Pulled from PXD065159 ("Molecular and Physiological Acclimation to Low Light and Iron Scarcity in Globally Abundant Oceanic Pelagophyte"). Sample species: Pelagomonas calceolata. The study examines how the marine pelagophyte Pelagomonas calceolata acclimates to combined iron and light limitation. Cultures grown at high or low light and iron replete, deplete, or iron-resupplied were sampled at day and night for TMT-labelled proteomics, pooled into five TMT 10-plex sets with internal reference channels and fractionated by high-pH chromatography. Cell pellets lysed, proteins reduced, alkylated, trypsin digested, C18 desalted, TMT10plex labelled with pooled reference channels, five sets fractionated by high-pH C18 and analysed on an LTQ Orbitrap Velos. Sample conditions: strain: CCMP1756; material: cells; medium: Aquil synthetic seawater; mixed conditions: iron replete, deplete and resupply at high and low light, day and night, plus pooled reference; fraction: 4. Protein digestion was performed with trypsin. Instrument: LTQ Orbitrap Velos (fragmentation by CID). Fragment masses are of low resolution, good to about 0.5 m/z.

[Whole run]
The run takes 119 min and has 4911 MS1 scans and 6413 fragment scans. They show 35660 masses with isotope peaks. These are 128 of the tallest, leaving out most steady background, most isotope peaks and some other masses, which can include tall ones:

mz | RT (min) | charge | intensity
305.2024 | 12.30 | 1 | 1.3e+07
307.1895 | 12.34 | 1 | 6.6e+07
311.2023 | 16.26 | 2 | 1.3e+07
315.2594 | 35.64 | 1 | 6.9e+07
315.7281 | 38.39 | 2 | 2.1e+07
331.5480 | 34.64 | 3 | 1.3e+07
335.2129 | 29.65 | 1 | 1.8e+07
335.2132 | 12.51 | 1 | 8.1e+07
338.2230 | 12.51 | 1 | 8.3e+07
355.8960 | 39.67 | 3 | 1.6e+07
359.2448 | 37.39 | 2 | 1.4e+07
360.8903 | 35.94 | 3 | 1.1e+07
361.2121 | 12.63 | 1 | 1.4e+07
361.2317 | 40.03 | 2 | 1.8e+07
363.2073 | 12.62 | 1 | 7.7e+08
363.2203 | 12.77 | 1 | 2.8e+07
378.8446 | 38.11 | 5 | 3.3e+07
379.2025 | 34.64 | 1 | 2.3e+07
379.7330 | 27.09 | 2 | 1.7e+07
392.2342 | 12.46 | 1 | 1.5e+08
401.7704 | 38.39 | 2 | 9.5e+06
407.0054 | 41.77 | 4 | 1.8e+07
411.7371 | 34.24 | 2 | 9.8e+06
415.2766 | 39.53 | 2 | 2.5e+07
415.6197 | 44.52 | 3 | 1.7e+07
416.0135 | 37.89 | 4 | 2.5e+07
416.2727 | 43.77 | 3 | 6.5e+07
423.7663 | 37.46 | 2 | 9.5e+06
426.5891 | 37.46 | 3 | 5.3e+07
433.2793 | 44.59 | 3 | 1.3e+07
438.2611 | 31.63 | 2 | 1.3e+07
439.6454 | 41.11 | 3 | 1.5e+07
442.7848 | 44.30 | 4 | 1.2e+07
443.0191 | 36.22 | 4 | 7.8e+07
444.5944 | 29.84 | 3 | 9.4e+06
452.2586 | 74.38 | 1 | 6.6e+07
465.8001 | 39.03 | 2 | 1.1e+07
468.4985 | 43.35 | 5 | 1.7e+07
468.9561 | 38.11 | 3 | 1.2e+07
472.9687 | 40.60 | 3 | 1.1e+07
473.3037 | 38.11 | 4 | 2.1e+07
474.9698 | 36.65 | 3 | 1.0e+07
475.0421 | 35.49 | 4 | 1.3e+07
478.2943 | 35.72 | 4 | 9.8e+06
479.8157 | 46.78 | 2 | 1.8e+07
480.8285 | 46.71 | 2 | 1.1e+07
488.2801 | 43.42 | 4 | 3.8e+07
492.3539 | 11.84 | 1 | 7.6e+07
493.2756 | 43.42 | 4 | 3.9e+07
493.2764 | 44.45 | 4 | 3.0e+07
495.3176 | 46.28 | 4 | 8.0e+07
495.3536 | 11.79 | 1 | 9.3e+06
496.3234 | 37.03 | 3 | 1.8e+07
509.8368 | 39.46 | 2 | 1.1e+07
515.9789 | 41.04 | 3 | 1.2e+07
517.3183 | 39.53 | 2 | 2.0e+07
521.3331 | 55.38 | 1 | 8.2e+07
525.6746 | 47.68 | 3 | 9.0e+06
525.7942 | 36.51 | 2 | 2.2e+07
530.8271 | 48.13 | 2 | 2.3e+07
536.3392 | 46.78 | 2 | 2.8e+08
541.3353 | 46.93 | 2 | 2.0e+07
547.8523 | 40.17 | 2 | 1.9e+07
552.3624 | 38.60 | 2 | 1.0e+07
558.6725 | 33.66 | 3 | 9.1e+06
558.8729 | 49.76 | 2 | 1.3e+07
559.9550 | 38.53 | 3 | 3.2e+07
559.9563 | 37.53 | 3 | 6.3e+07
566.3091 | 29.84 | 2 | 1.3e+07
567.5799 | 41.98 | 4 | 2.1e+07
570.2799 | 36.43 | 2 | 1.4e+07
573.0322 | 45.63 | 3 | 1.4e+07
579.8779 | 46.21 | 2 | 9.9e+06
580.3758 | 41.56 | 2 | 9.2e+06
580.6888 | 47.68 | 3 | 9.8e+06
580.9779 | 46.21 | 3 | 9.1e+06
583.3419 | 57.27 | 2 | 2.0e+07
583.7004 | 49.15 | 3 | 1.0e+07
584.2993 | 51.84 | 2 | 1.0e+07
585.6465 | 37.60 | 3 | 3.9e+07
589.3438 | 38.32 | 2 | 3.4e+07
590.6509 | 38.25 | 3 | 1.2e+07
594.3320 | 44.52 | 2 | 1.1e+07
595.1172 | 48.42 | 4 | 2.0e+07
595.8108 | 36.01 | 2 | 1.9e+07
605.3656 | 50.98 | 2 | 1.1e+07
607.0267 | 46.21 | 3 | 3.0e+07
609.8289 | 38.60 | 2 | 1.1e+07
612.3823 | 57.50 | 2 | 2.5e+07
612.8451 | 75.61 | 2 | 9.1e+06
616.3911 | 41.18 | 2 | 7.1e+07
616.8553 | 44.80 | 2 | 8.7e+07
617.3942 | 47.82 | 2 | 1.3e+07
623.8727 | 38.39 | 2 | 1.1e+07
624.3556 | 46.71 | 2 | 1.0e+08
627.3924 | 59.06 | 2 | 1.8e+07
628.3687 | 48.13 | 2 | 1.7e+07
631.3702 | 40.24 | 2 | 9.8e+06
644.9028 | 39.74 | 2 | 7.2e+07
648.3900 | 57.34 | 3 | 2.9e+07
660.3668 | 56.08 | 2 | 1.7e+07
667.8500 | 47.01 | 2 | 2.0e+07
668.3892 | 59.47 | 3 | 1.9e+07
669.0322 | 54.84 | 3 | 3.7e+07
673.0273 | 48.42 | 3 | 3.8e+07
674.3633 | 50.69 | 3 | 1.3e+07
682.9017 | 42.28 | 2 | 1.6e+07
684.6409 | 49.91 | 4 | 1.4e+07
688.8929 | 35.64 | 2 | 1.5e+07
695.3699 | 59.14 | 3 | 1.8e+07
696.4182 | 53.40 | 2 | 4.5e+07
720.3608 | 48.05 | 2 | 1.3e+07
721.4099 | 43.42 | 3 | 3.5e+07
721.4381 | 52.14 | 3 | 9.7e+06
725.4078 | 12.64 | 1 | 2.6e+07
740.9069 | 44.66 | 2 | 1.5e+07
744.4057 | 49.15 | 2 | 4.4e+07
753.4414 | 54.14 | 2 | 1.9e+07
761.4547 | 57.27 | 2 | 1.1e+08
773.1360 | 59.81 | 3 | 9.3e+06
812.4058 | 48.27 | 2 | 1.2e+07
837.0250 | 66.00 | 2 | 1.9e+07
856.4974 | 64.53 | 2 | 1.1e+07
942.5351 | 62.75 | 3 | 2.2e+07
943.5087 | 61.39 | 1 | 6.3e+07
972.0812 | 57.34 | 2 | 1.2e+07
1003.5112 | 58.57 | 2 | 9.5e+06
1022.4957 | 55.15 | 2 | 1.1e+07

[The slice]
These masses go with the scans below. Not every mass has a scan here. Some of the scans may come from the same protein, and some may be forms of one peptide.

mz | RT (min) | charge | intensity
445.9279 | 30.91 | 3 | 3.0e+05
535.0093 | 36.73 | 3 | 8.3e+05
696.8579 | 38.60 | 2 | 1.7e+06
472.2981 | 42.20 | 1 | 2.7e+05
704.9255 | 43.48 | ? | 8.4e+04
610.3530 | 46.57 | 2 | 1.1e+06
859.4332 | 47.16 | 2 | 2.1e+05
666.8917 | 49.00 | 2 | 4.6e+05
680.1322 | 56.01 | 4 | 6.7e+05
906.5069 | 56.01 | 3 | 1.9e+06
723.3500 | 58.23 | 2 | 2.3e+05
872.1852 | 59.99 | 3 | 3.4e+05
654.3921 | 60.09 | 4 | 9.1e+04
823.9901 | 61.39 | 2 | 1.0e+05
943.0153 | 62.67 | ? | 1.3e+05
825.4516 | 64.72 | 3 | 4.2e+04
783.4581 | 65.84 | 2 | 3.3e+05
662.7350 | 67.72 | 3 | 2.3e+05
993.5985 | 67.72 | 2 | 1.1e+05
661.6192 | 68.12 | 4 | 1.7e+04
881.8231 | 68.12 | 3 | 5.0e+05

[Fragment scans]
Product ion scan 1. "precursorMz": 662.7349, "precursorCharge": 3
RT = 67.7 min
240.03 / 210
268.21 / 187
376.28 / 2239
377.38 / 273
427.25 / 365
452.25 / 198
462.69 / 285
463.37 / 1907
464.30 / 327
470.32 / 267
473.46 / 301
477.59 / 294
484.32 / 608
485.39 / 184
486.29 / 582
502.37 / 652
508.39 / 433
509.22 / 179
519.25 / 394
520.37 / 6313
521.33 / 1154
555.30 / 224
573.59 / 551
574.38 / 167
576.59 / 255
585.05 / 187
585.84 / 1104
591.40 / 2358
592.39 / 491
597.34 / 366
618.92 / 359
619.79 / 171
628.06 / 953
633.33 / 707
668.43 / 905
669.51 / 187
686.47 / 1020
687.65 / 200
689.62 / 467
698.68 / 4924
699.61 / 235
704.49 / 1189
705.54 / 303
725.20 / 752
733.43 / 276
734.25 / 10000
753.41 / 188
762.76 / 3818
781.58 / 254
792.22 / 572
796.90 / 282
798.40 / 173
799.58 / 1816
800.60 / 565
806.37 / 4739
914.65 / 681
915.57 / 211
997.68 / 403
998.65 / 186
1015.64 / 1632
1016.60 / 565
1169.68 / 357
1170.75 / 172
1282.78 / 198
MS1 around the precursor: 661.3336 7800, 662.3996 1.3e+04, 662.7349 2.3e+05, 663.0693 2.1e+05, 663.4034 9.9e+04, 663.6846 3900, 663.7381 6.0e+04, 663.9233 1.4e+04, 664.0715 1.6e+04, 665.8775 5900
First choice: (tmt)-ELTLIDTPGILAGSK(tmt)
Confidence in the match: confident
Protein: Calmodulin (PECAL_3P25320, A0A8J2SQM5)
Fragment matches: y1 (376.28) | y1 iso1 (377.38) | y2 (463.37) | y2 iso1 (464.30) | y8++ (486.29) | y3-H2O (502.37) | b7++ (508.39) | y3 (520.37) | y3 iso1 (521.33) | b3-H2O (555.30) | y4 (591.40) | y4 iso1 (592.39) | b4-H2O (668.43) | b4-H2O iso1 (669.51) | b4 (686.47) | b4 iso1 (687.65) | b11-H2O++ (689.62) | b11++ (698.68) | y5 (704.49) | y5 iso1 (705.54) | b12++ (734.25) | b13++ (762.76) | b5-H2O (781.58) | b5 (799.58) | b14++ (806.37) | b6 (914.65) | b6 iso1 (915.57) | b7-H2O (997.68) | b7-H2O iso1 (998.65) | b7 (1015.64) | b7 iso1 (1016.60) | b9 (1169.68) | b9 iso1 (1170.75) | b10 (1282.78)

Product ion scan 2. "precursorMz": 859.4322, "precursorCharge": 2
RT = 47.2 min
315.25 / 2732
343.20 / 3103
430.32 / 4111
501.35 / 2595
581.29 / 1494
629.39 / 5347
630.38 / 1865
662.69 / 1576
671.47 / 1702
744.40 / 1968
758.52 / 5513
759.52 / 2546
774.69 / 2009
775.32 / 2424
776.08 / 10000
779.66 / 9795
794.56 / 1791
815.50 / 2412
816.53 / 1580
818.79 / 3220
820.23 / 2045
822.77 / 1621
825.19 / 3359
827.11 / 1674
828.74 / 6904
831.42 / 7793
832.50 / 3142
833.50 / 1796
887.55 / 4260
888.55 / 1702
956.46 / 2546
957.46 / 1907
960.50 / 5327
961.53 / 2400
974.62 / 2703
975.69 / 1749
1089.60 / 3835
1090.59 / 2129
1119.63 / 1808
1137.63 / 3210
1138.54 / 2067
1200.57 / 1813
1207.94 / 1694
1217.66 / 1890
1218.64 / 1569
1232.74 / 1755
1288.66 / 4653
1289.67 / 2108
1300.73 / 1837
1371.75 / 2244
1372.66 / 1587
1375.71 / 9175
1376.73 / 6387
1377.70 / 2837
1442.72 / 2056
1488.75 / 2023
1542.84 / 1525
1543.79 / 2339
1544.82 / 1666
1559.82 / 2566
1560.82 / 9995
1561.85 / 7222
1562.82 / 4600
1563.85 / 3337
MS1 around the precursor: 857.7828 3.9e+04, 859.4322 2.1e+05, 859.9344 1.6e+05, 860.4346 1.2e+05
First choice: (tmt)-LSAQEESYYAATR
Confidence in the match: confident
Protein: Uncharacterized protein (PCAL00307_LOCUS803, A0A7S3ZK65)
Fragment matches: a1 (315.25) | b1 (343.20) | b2 (430.32) | b3 (501.35) | y5 (581.29) | b4 (629.39) | b4 iso1 (630.38) | y6 (744.40) | b5 (758.52) | b5 iso1 (759.52) | y7 (831.42) | y7 iso1 (832.50) | b6 (887.55) | b6 iso1 (888.55) | b7-H2O (956.46) | b7-H2O iso1 (957.46) | y8 (960.50) | y8 iso1 (961.53) | b7 (974.62) | b7 iso1 (975.69) | y9 (1089.60) | y9 iso1 (1090.59) | b8-H2O (1119.63) | b8 (1137.63) | b8 iso1 (1138.54) | y10-NH3 (1200.57) | y10 (1217.66) | y10 iso1 (1218.64) | y11 (1288.66) | y11 iso1 (1289.67) | b9 (1300.73) | b10 (1371.75) | b10 iso1 (1372.66) | y12 (1375.71) | y12 iso1 (1376.73) | b11 (1442.72) | b12 (1543.79) | b12 iso1 (1544.82)

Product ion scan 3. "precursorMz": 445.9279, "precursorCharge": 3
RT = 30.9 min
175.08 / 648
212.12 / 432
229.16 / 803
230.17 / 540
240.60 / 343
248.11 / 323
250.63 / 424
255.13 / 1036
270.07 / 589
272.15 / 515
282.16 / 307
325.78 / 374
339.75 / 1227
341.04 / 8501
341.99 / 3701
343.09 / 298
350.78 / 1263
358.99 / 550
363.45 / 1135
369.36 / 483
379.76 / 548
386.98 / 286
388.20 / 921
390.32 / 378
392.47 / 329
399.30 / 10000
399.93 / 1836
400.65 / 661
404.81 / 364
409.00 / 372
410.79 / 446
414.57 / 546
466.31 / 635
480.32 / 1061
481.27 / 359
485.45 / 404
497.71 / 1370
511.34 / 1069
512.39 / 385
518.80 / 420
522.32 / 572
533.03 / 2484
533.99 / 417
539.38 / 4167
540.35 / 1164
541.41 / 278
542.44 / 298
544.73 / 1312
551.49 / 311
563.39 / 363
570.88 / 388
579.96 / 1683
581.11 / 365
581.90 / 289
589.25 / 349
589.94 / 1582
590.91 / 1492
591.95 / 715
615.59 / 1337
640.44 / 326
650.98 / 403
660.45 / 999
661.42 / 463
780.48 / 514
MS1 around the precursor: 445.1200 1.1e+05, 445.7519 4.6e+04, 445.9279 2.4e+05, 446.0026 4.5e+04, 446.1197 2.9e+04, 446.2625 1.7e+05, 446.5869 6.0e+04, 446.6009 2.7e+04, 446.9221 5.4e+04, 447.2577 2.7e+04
First choice: (tmt)-ARAPGDVPAPR
Confidence in the match: confident
Protein: Flavin reductase like domain-containing protein (PECAL_3P24670, A0A8J2SL81)
Fragment matches: y1 (175.08) | b2++ (229.16) | y2-NH3 (255.13) | y2 (272.15) | b6++ (399.30) | y8++ (404.81) | b8++ (497.71) | b3-NH3 (511.34) | b3-NH3 iso1 (512.39) | b9++ (533.03) | y5 (539.38) | y5 iso1 (540.35)

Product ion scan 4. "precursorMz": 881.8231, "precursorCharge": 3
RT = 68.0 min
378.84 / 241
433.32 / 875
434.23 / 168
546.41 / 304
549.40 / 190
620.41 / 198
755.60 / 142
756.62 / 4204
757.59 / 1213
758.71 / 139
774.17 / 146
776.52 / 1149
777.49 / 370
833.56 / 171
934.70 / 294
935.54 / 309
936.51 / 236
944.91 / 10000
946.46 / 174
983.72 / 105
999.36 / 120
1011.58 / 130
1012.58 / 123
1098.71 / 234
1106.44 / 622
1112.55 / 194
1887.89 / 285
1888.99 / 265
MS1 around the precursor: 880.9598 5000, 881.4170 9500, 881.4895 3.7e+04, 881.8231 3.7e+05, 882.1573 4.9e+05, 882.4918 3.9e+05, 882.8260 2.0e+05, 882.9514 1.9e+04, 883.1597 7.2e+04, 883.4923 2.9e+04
First choice: (tmt)-GYVAGVTPQEQWDNIPLIGK(tmt)
Confidence in the match: probable
Protein: Uncharacterized protein (PECAL_5P19140, A0A8J2T0D4)
Fragment matches: y5++ (378.84) | y2 (433.32) | y2 iso1 (434.23) | y3 (546.41) | b3 (549.40) | b4 (620.41) | y5 (756.62) | y5 iso1 (757.59) | b6 (776.52) | b6 iso1 (777.49) | y14++ (934.70) | b15-H2O++ (935.54) | b15++ (944.91) | y7 (983.72) | y8 (1098.71) | b18++ (1106.44) | b15 (1887.89) | b15 iso1 (1888.99)

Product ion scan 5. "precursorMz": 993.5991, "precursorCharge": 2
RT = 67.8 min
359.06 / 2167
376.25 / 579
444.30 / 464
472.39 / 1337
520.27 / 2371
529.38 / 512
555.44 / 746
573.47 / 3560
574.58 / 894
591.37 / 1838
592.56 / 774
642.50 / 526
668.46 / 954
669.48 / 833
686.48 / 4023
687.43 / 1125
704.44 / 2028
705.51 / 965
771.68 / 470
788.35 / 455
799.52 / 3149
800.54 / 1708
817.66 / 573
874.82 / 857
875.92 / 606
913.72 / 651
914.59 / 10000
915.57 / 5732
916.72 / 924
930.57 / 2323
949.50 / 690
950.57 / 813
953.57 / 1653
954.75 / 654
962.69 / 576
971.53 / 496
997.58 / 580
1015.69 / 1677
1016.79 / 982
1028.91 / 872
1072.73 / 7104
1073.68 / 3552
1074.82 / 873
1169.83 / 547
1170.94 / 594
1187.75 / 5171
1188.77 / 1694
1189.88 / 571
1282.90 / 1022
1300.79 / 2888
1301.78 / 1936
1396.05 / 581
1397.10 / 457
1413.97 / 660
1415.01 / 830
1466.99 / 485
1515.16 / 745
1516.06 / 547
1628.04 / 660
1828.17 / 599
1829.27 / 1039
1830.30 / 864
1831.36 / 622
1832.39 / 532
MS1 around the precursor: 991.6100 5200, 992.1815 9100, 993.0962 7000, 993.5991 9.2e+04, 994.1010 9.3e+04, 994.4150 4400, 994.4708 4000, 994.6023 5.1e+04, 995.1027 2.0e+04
The same neutral mass as scan 1, at another charge and at about the same time. Shared peaks include scan 1's b4, b5, b6, b7, y1, y3, y4 and y5.
First choice: (tmt)-ELTLIDTPGILAGSK(tmt)
Confidence in the match: confident
Protein: Calmodulin (PECAL_3P25320, A0A8J2SQM5)
Fragment matches: y1 (376.25) | a2 (444.30) | b2 (472.39) | y3 (520.27) | b3-H2O (555.44) | b3 (573.47) | b3 iso1 (574.58) | y4 (591.37) | y4 iso1 (592.56) | b4-H2O (668.46) | b4 (686.48) | y5 (704.44) | y5 iso1 (705.51) | a5 (771.68) | b5 (799.52) | y6 (817.66) | b6 (914.59) | b6 iso1 (915.57) | y8-H2O (953.57) | y8-H2O iso1 (954.75) | y8 (971.53) | b7-H2O (997.58) | b7 (1015.69) | b7 iso1 (1016.79) | y9 (1072.73) | y9 iso1 (1073.68) | y10 (1187.75) | y10 iso1 (1188.77) | b10 or y11-H2O (1282.90) | y11 (1300.79) | y11 iso1 (1301.78) | y12 (1413.97) | b12 (1466.99) | y14 (1628.04)

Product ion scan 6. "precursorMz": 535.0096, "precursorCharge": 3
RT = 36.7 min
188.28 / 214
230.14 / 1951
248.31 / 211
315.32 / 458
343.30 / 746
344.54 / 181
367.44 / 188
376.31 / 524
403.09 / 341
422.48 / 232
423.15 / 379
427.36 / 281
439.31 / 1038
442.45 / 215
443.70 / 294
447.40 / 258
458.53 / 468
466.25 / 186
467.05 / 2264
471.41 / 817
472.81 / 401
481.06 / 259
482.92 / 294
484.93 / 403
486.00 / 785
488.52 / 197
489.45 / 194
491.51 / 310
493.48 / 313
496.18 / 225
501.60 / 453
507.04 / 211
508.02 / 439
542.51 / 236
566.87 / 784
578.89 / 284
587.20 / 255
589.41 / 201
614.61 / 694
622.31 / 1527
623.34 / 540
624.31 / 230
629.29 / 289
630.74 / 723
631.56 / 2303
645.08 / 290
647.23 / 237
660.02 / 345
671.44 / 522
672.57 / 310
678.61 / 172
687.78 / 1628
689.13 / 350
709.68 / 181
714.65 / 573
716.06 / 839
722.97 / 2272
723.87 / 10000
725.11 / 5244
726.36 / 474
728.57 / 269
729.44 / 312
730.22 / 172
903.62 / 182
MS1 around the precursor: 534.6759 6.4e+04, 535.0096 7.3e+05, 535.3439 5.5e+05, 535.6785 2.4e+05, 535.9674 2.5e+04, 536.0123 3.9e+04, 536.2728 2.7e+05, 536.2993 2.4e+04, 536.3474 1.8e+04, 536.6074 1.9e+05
First choice: (tmt)-IQAEGAAK(tmt)K(tmt)
Confidence in the match: confident
Protein: Uncharacterized protein (PCAL00307_LOCUS6527, A0A7S3ZQY7)
Fragment matches: a1 (315.32) | b1 (343.30) | y1 (376.31) | y5++ (467.05) | b2 (471.41) | b3 (542.51) | y7++ (566.87) | b8++ (614.61) | y8-H2O++ or y8-NH3++ (622.31) | b4 (671.44) | b5 (728.57)

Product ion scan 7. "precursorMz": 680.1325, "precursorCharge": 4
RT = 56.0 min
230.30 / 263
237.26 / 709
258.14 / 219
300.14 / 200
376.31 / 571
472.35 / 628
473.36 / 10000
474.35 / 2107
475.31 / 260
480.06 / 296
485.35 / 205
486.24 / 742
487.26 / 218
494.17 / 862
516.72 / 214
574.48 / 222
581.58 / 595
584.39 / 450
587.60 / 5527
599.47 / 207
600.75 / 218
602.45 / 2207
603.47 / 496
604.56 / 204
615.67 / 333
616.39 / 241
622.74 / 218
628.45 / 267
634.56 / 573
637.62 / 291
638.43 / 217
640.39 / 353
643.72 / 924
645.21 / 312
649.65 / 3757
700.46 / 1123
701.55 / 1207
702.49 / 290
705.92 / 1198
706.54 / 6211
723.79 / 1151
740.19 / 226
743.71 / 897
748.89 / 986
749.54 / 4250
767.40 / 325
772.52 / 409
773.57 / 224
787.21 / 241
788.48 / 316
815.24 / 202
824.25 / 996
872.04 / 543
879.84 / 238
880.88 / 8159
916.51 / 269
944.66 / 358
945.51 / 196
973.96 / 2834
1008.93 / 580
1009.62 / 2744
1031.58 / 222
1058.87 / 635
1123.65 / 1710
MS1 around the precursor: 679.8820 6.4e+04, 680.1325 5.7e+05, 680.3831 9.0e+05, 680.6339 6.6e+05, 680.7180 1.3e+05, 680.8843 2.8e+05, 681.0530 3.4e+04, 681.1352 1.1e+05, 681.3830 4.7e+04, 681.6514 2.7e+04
First choice: (tmt)-LGSSVDQDGK(tmt)SNIWAVEPK(tmt)
Confidence in the match: confident
Protein: Uncharacterized protein (PCAL00307_LOCUS5535, A0A7S3ZQ21)
Fragment matches: y1 (376.31) | y2 (473.36) | y2 iso1 (474.35) | b4 (574.48) | y3 (602.45) | y3 iso1 (603.47) | y4 (701.55) | y4 iso1 (702.49) | b10++ (723.79) | y5 (772.52) | y5 iso1 (773.57) | b6 (788.48) | b12++ (824.25) | b13++ (880.88) | b7 (916.51) | b14++ (973.96) | b8 (1031.58) | b16++ (1058.87)

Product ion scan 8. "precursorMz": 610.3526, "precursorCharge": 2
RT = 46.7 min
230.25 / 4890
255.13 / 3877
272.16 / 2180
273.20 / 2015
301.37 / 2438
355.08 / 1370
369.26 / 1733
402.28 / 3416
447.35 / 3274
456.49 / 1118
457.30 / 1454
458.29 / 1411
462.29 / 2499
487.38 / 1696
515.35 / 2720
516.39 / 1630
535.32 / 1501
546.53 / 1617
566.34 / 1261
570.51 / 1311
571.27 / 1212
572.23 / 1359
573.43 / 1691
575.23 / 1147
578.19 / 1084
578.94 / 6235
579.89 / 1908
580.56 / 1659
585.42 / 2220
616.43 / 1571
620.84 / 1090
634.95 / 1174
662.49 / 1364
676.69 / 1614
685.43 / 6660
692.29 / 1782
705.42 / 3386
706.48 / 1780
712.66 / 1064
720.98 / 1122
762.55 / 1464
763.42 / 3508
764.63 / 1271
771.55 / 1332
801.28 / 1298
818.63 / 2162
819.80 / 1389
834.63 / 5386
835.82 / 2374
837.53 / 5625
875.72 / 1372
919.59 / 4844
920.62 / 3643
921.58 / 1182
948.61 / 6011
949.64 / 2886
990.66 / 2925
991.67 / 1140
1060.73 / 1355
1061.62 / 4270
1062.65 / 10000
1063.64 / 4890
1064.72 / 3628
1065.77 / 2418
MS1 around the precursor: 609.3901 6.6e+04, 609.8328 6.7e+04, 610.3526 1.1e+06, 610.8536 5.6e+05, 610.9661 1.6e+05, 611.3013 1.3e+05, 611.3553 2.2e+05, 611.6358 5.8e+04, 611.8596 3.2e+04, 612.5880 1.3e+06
First choice: (tmt)-ATITFANPR
Confidence in the match: confident
Protein: RRM domain-containing protein (PCAL00307_LOCUS21240, A0A7S4A7A0)
Fragment matches: y2 (272.16) | b1 (301.37) | y3-NH3 (369.26) | b2 (402.28) | y4 (457.30) | a3 (487.38) | b3 (515.35) | b4 (616.43) | y6 (705.42) | y6 iso1 (706.48) | b5 (763.42) | y7 (818.63) | y7 iso1 (819.80) | b6 (834.63) | b6 iso1 (835.82) | y8 (919.59) | y8 iso1 (920.62) | b7 (948.61) | b7 iso1 (949.64)

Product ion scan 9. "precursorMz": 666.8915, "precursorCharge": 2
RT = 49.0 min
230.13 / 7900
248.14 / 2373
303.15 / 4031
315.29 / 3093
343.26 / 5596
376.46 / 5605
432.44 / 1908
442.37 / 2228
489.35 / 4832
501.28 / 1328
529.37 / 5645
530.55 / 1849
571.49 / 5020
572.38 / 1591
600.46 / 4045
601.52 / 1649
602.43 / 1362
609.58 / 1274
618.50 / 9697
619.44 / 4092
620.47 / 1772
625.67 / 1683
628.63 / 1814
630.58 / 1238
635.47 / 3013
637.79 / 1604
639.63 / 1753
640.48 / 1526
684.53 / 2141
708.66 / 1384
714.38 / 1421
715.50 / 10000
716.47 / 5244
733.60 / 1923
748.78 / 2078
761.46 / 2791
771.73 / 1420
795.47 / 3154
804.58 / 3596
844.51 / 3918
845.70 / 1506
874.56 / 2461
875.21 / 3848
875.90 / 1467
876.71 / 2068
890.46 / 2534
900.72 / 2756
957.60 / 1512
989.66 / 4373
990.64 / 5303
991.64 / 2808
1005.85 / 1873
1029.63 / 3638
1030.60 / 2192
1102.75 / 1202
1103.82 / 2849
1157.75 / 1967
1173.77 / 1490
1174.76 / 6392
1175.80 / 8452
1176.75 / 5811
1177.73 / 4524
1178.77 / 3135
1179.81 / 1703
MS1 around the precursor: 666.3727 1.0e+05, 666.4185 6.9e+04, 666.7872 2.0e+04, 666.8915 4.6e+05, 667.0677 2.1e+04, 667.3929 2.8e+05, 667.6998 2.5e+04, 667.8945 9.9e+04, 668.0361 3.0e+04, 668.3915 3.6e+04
First choice: (tmt)-LGEADELK(tmt)
Confidence in the match: confident
Protein: UspA domain-containing protein (PECAL_6P04090, A0A8J2X4E8)
Fragment matches: a1 (315.29) | b1 (343.26) | y1 (376.46) | y2 (489.35) | b3 (529.37) | b3 iso1 (530.55) | b4 (600.46) | y3 (618.50) | y3 iso1 (619.44) | b5 (715.50) | b5 iso1 (716.47) | y4 (733.60) | y5 (804.58) | b6 (844.51) | b6 iso1 (845.70) | b7 (957.60) | y7 (990.64) | y7 iso1 (991.64)

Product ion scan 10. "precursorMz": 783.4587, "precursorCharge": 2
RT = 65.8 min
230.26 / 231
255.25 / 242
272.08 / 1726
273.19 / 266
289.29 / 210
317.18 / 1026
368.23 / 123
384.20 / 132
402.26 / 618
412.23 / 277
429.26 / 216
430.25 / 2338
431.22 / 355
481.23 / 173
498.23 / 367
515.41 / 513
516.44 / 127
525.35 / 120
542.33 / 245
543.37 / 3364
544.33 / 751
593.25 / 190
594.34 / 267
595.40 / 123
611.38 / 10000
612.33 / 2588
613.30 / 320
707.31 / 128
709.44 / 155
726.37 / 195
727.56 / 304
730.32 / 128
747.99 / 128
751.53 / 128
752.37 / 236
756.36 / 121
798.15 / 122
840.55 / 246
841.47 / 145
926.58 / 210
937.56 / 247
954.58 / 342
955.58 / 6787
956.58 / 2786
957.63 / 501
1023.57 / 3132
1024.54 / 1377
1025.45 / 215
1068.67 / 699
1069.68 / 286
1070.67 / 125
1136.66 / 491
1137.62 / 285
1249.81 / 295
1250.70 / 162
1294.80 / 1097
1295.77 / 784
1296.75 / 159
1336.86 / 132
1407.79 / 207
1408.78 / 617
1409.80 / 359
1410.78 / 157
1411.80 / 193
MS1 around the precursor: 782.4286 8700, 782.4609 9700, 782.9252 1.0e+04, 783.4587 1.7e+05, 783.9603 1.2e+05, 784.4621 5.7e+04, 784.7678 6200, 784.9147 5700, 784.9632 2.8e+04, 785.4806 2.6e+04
First choice: (tmt)-SLLPSLDLPEPR
Confidence in the match: confident
Protein: DDT domain-containing protein (PCAL00307_LOCUS12220, A0A7S4E8T5)
Fragment matches: y2-NH3 (255.25) | y2 (272.08) | a1 (289.29) | b1 (317.18) | a2 (402.26) | b2-H2O (412.23) | b2 (430.25) | b2 iso1 (431.22) | y4 (498.23) | a3 (515.41) | b3-H2O (525.35) | b3 (543.37) | b3 iso1 (544.33) | y5-NH3 (594.34) | y5-NH3 iso1 (595.40) | y5 (611.38) | y5 iso1 (612.33) | b5 (727.56) | b6 (840.55) | b6 iso1 (841.47) | y8 (926.58) | b7-H2O (937.56) | b7 (955.58) | b7 iso1 (956.58) | y9 (1023.57) | y9 iso1 (1024.54) | b8 (1068.67) | b8 iso1 (1069.68) | y10 (1136.66) | y10 iso1 (1137.62) | y11 (1249.81) | y11 iso1 (1250.70) | b10 (1294.80) | b10 iso1 (1295.77)

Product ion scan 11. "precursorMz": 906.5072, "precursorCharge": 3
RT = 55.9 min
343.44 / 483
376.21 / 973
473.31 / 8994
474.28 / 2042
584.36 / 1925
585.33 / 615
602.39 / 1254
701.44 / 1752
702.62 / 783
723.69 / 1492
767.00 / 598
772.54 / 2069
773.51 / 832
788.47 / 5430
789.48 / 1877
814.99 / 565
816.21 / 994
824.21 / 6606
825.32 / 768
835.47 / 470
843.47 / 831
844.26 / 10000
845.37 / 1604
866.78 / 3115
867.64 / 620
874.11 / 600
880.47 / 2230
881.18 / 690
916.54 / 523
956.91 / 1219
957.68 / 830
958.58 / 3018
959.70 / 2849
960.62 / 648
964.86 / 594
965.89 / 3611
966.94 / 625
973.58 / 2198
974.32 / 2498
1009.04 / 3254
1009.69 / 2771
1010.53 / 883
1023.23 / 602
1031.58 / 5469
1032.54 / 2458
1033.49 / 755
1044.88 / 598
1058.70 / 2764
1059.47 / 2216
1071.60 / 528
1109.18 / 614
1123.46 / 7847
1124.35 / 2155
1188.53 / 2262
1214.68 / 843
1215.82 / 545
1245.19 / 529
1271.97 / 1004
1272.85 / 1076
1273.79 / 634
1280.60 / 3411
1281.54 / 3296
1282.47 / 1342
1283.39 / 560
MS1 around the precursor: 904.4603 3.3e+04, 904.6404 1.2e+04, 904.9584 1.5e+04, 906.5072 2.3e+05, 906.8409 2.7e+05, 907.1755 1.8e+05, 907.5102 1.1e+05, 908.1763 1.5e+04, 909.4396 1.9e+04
Same neutral mass as scan 7, in a different charge state and at about the same time. Recurring here: that scan's b13++, b14++, b16++, y1, y2, y3, y4 and y5.
First choice: (tmt)-LGSSVDQDGK(tmt)SNIWAVEPK(tmt)
Confidence in the match: confident
Protein: Uncharacterized protein (PCAL00307_LOCUS5535, A0A7S3ZQ21)
Fragment matches: y1 (376.21) | y2 (473.31) | y2 iso1 (474.28) | y3-H2O (584.36) | y3 (602.39) | y4 (701.44) | y4 iso1 (702.62) | b10++ (723.69) | b11++ (767.00) | y5 (772.54) | y5 iso1 (773.51) | b6 (788.47) | b6 iso1 (789.48) | b12++ (824.21) | y11++ (844.26) | b13++ (880.47) | b7 (916.54) | y6 (958.58) | y13++ (965.89) | b14++ (973.58) | b15++ (1009.04) | y14++ (1023.23) | b8 (1031.58) | b8 iso1 (1032.54) | b16++ (1058.70) | b17++ (1123.46) | y18++ (1188.53) | y9 (1272.85) | y9 iso1 (1273.79)

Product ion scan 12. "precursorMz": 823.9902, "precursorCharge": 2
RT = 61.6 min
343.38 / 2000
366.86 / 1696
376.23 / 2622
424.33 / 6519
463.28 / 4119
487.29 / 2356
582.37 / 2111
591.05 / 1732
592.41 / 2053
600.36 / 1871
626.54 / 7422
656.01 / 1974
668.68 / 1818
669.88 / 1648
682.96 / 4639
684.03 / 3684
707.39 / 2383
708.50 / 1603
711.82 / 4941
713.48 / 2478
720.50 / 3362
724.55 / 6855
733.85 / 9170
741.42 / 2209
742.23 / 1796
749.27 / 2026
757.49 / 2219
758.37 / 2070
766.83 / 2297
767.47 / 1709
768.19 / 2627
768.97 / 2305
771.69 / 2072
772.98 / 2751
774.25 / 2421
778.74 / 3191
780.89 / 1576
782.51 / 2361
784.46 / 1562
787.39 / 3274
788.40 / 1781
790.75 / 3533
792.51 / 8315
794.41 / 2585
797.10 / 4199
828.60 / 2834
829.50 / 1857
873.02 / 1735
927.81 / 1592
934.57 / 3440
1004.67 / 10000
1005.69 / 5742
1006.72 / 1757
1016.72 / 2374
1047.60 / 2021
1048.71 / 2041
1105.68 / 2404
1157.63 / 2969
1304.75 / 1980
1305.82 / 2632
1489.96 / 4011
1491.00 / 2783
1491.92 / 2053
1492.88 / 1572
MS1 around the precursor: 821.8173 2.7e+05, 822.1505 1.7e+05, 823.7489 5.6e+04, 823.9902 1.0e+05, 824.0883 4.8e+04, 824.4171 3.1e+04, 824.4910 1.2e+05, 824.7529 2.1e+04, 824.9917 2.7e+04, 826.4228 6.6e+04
First choice: (tmt)-IGSLLDVQESK(tmt)
Confidence in the match: probable
Protein: Protein mago nashi (PECAL_4P10850, A0A8J2SV48)
Fragment matches: b1 (343.38) | y1 (376.23) | y2 (463.28) | b3 (487.29) | b4-H2O (582.37) | y3 (592.41) | b4 (600.36) | b5 (713.48) | y4 (720.50) | b6 (828.60) | b6 iso1 (829.50) | y6 (934.57) | y7 (1047.60) | y10 (1304.75)

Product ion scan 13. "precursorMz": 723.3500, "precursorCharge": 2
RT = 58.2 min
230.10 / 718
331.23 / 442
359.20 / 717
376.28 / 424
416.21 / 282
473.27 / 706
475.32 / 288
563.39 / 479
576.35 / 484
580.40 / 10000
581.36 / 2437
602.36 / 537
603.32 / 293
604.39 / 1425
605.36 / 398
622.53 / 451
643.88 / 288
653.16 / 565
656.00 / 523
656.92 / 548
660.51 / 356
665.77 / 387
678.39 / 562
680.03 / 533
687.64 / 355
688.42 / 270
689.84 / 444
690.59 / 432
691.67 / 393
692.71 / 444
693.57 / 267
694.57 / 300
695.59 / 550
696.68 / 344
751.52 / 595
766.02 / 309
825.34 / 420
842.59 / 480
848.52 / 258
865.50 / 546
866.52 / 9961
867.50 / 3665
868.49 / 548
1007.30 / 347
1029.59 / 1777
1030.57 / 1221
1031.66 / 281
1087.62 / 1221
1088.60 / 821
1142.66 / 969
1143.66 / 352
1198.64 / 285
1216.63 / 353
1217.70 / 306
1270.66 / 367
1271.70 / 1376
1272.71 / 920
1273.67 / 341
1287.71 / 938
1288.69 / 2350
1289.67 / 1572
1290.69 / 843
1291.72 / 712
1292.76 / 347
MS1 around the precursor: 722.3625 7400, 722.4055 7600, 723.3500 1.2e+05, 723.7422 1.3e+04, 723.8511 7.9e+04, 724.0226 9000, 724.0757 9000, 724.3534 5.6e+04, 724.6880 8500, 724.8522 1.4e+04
First choice: (tmt)-EGGMFDYIER
Confidence in the match: confident
Protein: AB hydrolase-1 domain-containing protein (PCAL00307_LOCUS10847, A0A7S3ZVH7)
Fragment matches: b1 (359.20) | b2 (416.21) | b3 (473.27) | y4-NH3 (563.39) | a4 (576.35) | y4 (580.40) | y4 iso1 (581.36) | b4 (604.39) | b4 iso1 (605.36) | y5-NH3 (678.39) | y5 (695.59) | b5 (751.52) | y6 (842.59) | b6-H2O (848.52) | b6 (866.52) | b6 iso1 (867.50) | b7 (1029.59) | y8 (1030.57) | y8 iso1 (1031.66) | y9 (1087.62) | y9 iso1 (1088.60) | b8 (1142.66) | b8 iso1 (1143.66) | b9 (1271.70) | b9 iso1 (1272.71)

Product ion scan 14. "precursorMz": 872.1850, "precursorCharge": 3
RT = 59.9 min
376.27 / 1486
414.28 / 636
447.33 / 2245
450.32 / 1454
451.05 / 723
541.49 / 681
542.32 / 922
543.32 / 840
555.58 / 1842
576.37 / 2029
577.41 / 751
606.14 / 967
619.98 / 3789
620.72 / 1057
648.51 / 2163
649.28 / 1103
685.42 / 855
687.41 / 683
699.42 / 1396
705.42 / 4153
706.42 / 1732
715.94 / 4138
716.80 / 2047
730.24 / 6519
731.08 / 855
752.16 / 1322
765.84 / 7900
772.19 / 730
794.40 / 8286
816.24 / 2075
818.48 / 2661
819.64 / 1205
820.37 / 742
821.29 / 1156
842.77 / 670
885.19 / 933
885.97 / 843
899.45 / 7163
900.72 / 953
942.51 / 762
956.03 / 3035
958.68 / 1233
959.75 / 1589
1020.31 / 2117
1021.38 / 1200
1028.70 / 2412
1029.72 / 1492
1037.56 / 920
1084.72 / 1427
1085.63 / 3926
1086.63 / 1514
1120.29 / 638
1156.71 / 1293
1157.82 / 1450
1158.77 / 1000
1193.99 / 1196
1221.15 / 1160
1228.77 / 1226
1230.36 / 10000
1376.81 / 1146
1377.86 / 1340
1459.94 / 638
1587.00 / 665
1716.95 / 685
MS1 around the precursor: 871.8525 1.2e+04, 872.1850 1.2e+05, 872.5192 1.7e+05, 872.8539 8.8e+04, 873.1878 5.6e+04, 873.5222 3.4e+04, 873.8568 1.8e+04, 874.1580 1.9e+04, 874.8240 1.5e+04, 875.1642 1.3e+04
First choice: (tmt)-ALQK(tmt)PLEGYAGPLIEEAK(tmt)
Confidence in the match: confident
Protein: Cytochrome b-c1 complex subunit 7 (PCAL00307_LOCUS10427, A0A7S3ZVF2)
Fragment matches: y1 (376.27) | b2 (414.28) | y2 (447.33) | b4++ (450.32) | b3 (542.32) | b6++ (555.58) | y3 (576.37) | y3 iso1 (577.41) | b7++ (619.98) | b8++ (648.51) | y4-H2O (687.41) | y4 (705.42) | y4 iso1 (706.42) | b9++ (730.24) | b10++ (765.84) | y17+++ (772.19) | b11++ (794.40) | y5 (818.48) | y5 iso1 (819.64) | b12++ (842.77) | b13++ (899.45) | b14++ (956.03) | b15++ (1020.31) | y7 (1028.70) | y7 iso1 (1029.72) | y15++ (1037.56) | b16++ (1084.72) | y8 (1085.63) | y8 iso1 (1086.63) | b17++ (1120.29) | y9 (1156.71) | y17++ (1157.82) | y11 (1376.81) | b11 (1587.00)

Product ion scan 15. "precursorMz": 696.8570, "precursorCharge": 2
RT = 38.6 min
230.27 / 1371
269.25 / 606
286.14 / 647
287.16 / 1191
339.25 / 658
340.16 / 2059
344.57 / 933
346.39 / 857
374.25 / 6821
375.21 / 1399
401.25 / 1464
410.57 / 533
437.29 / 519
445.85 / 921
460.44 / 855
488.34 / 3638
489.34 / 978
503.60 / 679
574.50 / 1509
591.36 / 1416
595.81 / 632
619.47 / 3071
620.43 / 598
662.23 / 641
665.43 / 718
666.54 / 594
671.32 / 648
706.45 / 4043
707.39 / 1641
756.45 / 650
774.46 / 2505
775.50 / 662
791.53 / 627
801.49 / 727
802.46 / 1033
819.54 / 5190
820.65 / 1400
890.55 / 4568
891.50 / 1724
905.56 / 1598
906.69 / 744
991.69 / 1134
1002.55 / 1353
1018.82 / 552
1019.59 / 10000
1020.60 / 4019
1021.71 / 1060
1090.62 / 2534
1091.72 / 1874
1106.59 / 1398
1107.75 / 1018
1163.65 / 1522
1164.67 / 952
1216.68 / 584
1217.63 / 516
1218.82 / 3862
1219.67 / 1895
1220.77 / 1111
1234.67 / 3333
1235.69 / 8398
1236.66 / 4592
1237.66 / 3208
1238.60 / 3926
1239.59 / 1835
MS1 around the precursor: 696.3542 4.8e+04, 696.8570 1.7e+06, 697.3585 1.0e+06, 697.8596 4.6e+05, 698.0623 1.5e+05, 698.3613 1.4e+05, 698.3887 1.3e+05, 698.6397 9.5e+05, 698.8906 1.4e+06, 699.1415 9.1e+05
First choice: (tmt)-GSNMSLAEAQR
Confidence in the match: confident
Protein: Uncharacterized protein (PCAL00307_LOCUS6527, A0A7S3ZQY7)
Fragment matches: y2-NH3 (286.14) | b1 (287.16) | y6++ (344.57) | a2 (346.39) | y3 (374.25) | y3 iso1 (375.21) | a3 (460.44) | b3 (488.34) | b3 iso1 (489.34) | y5 (574.50) | a4 (591.36) | b4 (619.47) | b4 iso1 (620.43) | b5 (706.45) | b5 iso1 (707.39) | y7-H2O (756.45) | y7 (774.46) | y7 iso1 (775.50) | a6 (791.53) | b6-H2O (801.49) | b6-NH3 (802.46) | b6 (819.54) | b6 iso1 (820.65) | b7 (890.55) | b7 iso1 (891.50) | y8 (905.56) | y8 iso1 (906.69) | b8-NH3 or y9-NH3 (1002.55) | y9 (1019.59) | y9 iso1 (1020.60) | b9 (1090.62) | b9 iso1 (1091.72) | y10 (1106.59) | y10 iso1 (1107.75) | b10 (1218.82) | b10 iso1 (1219.67)

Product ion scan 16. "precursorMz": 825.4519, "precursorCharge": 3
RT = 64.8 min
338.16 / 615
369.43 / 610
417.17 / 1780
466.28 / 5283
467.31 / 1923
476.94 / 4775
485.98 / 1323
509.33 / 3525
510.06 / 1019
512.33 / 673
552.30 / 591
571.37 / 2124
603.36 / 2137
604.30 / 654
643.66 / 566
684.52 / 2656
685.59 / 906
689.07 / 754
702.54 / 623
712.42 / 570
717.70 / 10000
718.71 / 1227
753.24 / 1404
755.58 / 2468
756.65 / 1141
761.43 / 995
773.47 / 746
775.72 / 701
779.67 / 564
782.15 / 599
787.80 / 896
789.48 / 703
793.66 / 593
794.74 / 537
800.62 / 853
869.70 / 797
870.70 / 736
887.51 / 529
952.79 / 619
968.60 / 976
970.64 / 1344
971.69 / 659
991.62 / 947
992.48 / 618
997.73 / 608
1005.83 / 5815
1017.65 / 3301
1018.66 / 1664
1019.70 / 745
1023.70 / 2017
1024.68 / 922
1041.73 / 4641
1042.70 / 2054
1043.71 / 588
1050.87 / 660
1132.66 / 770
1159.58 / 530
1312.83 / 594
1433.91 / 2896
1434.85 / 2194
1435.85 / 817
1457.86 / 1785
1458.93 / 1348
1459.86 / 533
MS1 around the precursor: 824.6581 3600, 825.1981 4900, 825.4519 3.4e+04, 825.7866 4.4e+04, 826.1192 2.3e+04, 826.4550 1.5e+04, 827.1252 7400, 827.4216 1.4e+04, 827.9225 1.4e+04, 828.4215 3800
First choice: (tmt)-ELVLANTAPGFDPFAVHPPPR
Confidence in the match: confident
Protein: UDP-glycosyltransferases domain-containing protein (PCAL00307_LOCUS7320, A0A7S3ZRX6)
Fragment matches: y3 (369.43) | y4 (466.28) | y4 iso1 (467.31) | b7++ (485.98) | y9++ (509.33) | b3 (571.37) | y5 (603.36) | y5 iso1 (604.30) | b4 (684.52) | b4 iso1 (685.59) | y6 (702.54) | y13++ (717.70) | y14++ (753.24) | b5 (755.58) | b5 iso1 (756.65) | y7 (773.47) | b6 (869.70) | b7 (970.64) | b7 iso1 (971.69) | y9 (1017.65) | y9 iso1 (1018.66) | b8-H2O (1023.70) | b8 (1041.73) | b8 iso1 (1042.70) | y10 (1132.66) | y13 (1433.91) | y13 iso1 (1434.85) | b12 (1457.86) | b12 iso1 (1458.93)

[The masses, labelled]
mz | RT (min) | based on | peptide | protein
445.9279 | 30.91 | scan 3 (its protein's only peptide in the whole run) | (tmt)-ARAPGDVPAPR | Flavin reductase like domain-containing protein (A0A8J2SL81) (rests on one peptide)
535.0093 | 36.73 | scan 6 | (tmt)-IQAEGAAK(tmt)K(tmt) | Uncharacterized protein (A0A7S3ZQY7)
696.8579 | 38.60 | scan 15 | (tmt)-GSNMSLAEAQR | Uncharacterized protein (A0A7S3ZQY7)
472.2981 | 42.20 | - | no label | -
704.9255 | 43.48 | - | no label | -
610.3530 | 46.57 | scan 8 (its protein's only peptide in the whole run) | (tmt)-ATITFANPR | RRM domain-containing protein (A0A7S4A7A0) (rests on one peptide)
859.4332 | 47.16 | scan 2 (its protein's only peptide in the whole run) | (tmt)-LSAQEESYYAATR | Uncharacterized protein (A0A7S3ZK65) (rests on one peptide)
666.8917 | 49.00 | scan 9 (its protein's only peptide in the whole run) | (tmt)-LGEADELK(tmt) | UspA domain-containing protein (A0A8J2X4E8) (rests on one peptide)
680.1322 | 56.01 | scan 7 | (tmt)-LGSSVDQDGK(tmt)SNIWAVEPK(tmt) | Uncharacterized protein (A0A7S3ZQ21)
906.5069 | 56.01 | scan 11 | (tmt)-LGSSVDQDGK(tmt)SNIWAVEPK(tmt) | Uncharacterized protein (A0A7S3ZQ21)
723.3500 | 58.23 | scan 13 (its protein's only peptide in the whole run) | (tmt)-EGGMFDYIER | AB hydrolase-1 domain-containing protein (A0A7S3ZVH7) (rests on one peptide)
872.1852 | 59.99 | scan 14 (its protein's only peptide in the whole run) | (tmt)-ALQK(tmt)PLEGYAGPLIEEAK(tmt) | Cytochrome b-c1 complex subunit 7 (A0A7S3ZVF2) (rests on one peptide)
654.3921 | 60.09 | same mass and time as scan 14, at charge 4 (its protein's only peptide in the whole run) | (tmt)-ALQK(tmt)PLEGYAGPLIEEAK(tmt) | Cytochrome b-c1 complex subunit 7 (A0A7S3ZVF2) (rests on one peptide)
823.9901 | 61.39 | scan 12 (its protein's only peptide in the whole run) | (tmt)-IGSLLDVQESK(tmt) | Protein mago nashi (A0A8J2SV48) (rests on one peptide)
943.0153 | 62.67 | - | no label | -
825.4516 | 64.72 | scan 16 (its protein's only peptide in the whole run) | (tmt)-ELVLANTAPGFDPFAVHPPPR | UDP-glycosyltransferases domain-containing protein (A0A7S3ZRX6) (rests on one peptide)
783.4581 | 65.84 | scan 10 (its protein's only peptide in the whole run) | (tmt)-SLLPSLDLPEPR | DDT domain-containing protein (A0A7S4E8T5) (rests on one peptide)
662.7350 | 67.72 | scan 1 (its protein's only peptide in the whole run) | (tmt)-ELTLIDTPGILAGSK(tmt) | Calmodulin (A0A8J2SQM5) (rests on one peptide)
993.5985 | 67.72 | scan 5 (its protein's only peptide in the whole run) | (tmt)-ELTLIDTPGILAGSK(tmt) | Calmodulin (A0A8J2SQM5) (rests on one peptide)
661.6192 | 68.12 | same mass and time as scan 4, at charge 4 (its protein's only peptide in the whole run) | (tmt)-GYVAGVTPQEQWDNIPLIGK(tmt) | Uncharacterized protein (A0A8J2T0D4) (rests on one peptide)
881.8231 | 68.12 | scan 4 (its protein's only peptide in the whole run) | (tmt)-GYVAGVTPQEQWDNIPLIGK(tmt) | Uncharacterized protein (A0A8J2T0D4) (rests on one peptide)

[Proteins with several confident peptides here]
- Scans 6 and 15: 2 peptides of Uncharacterized protein (PCAL00307_LOCUS6527, A0A7S3ZQY7). These scans cover residues 380-388 and 397-407 of its 436 residues.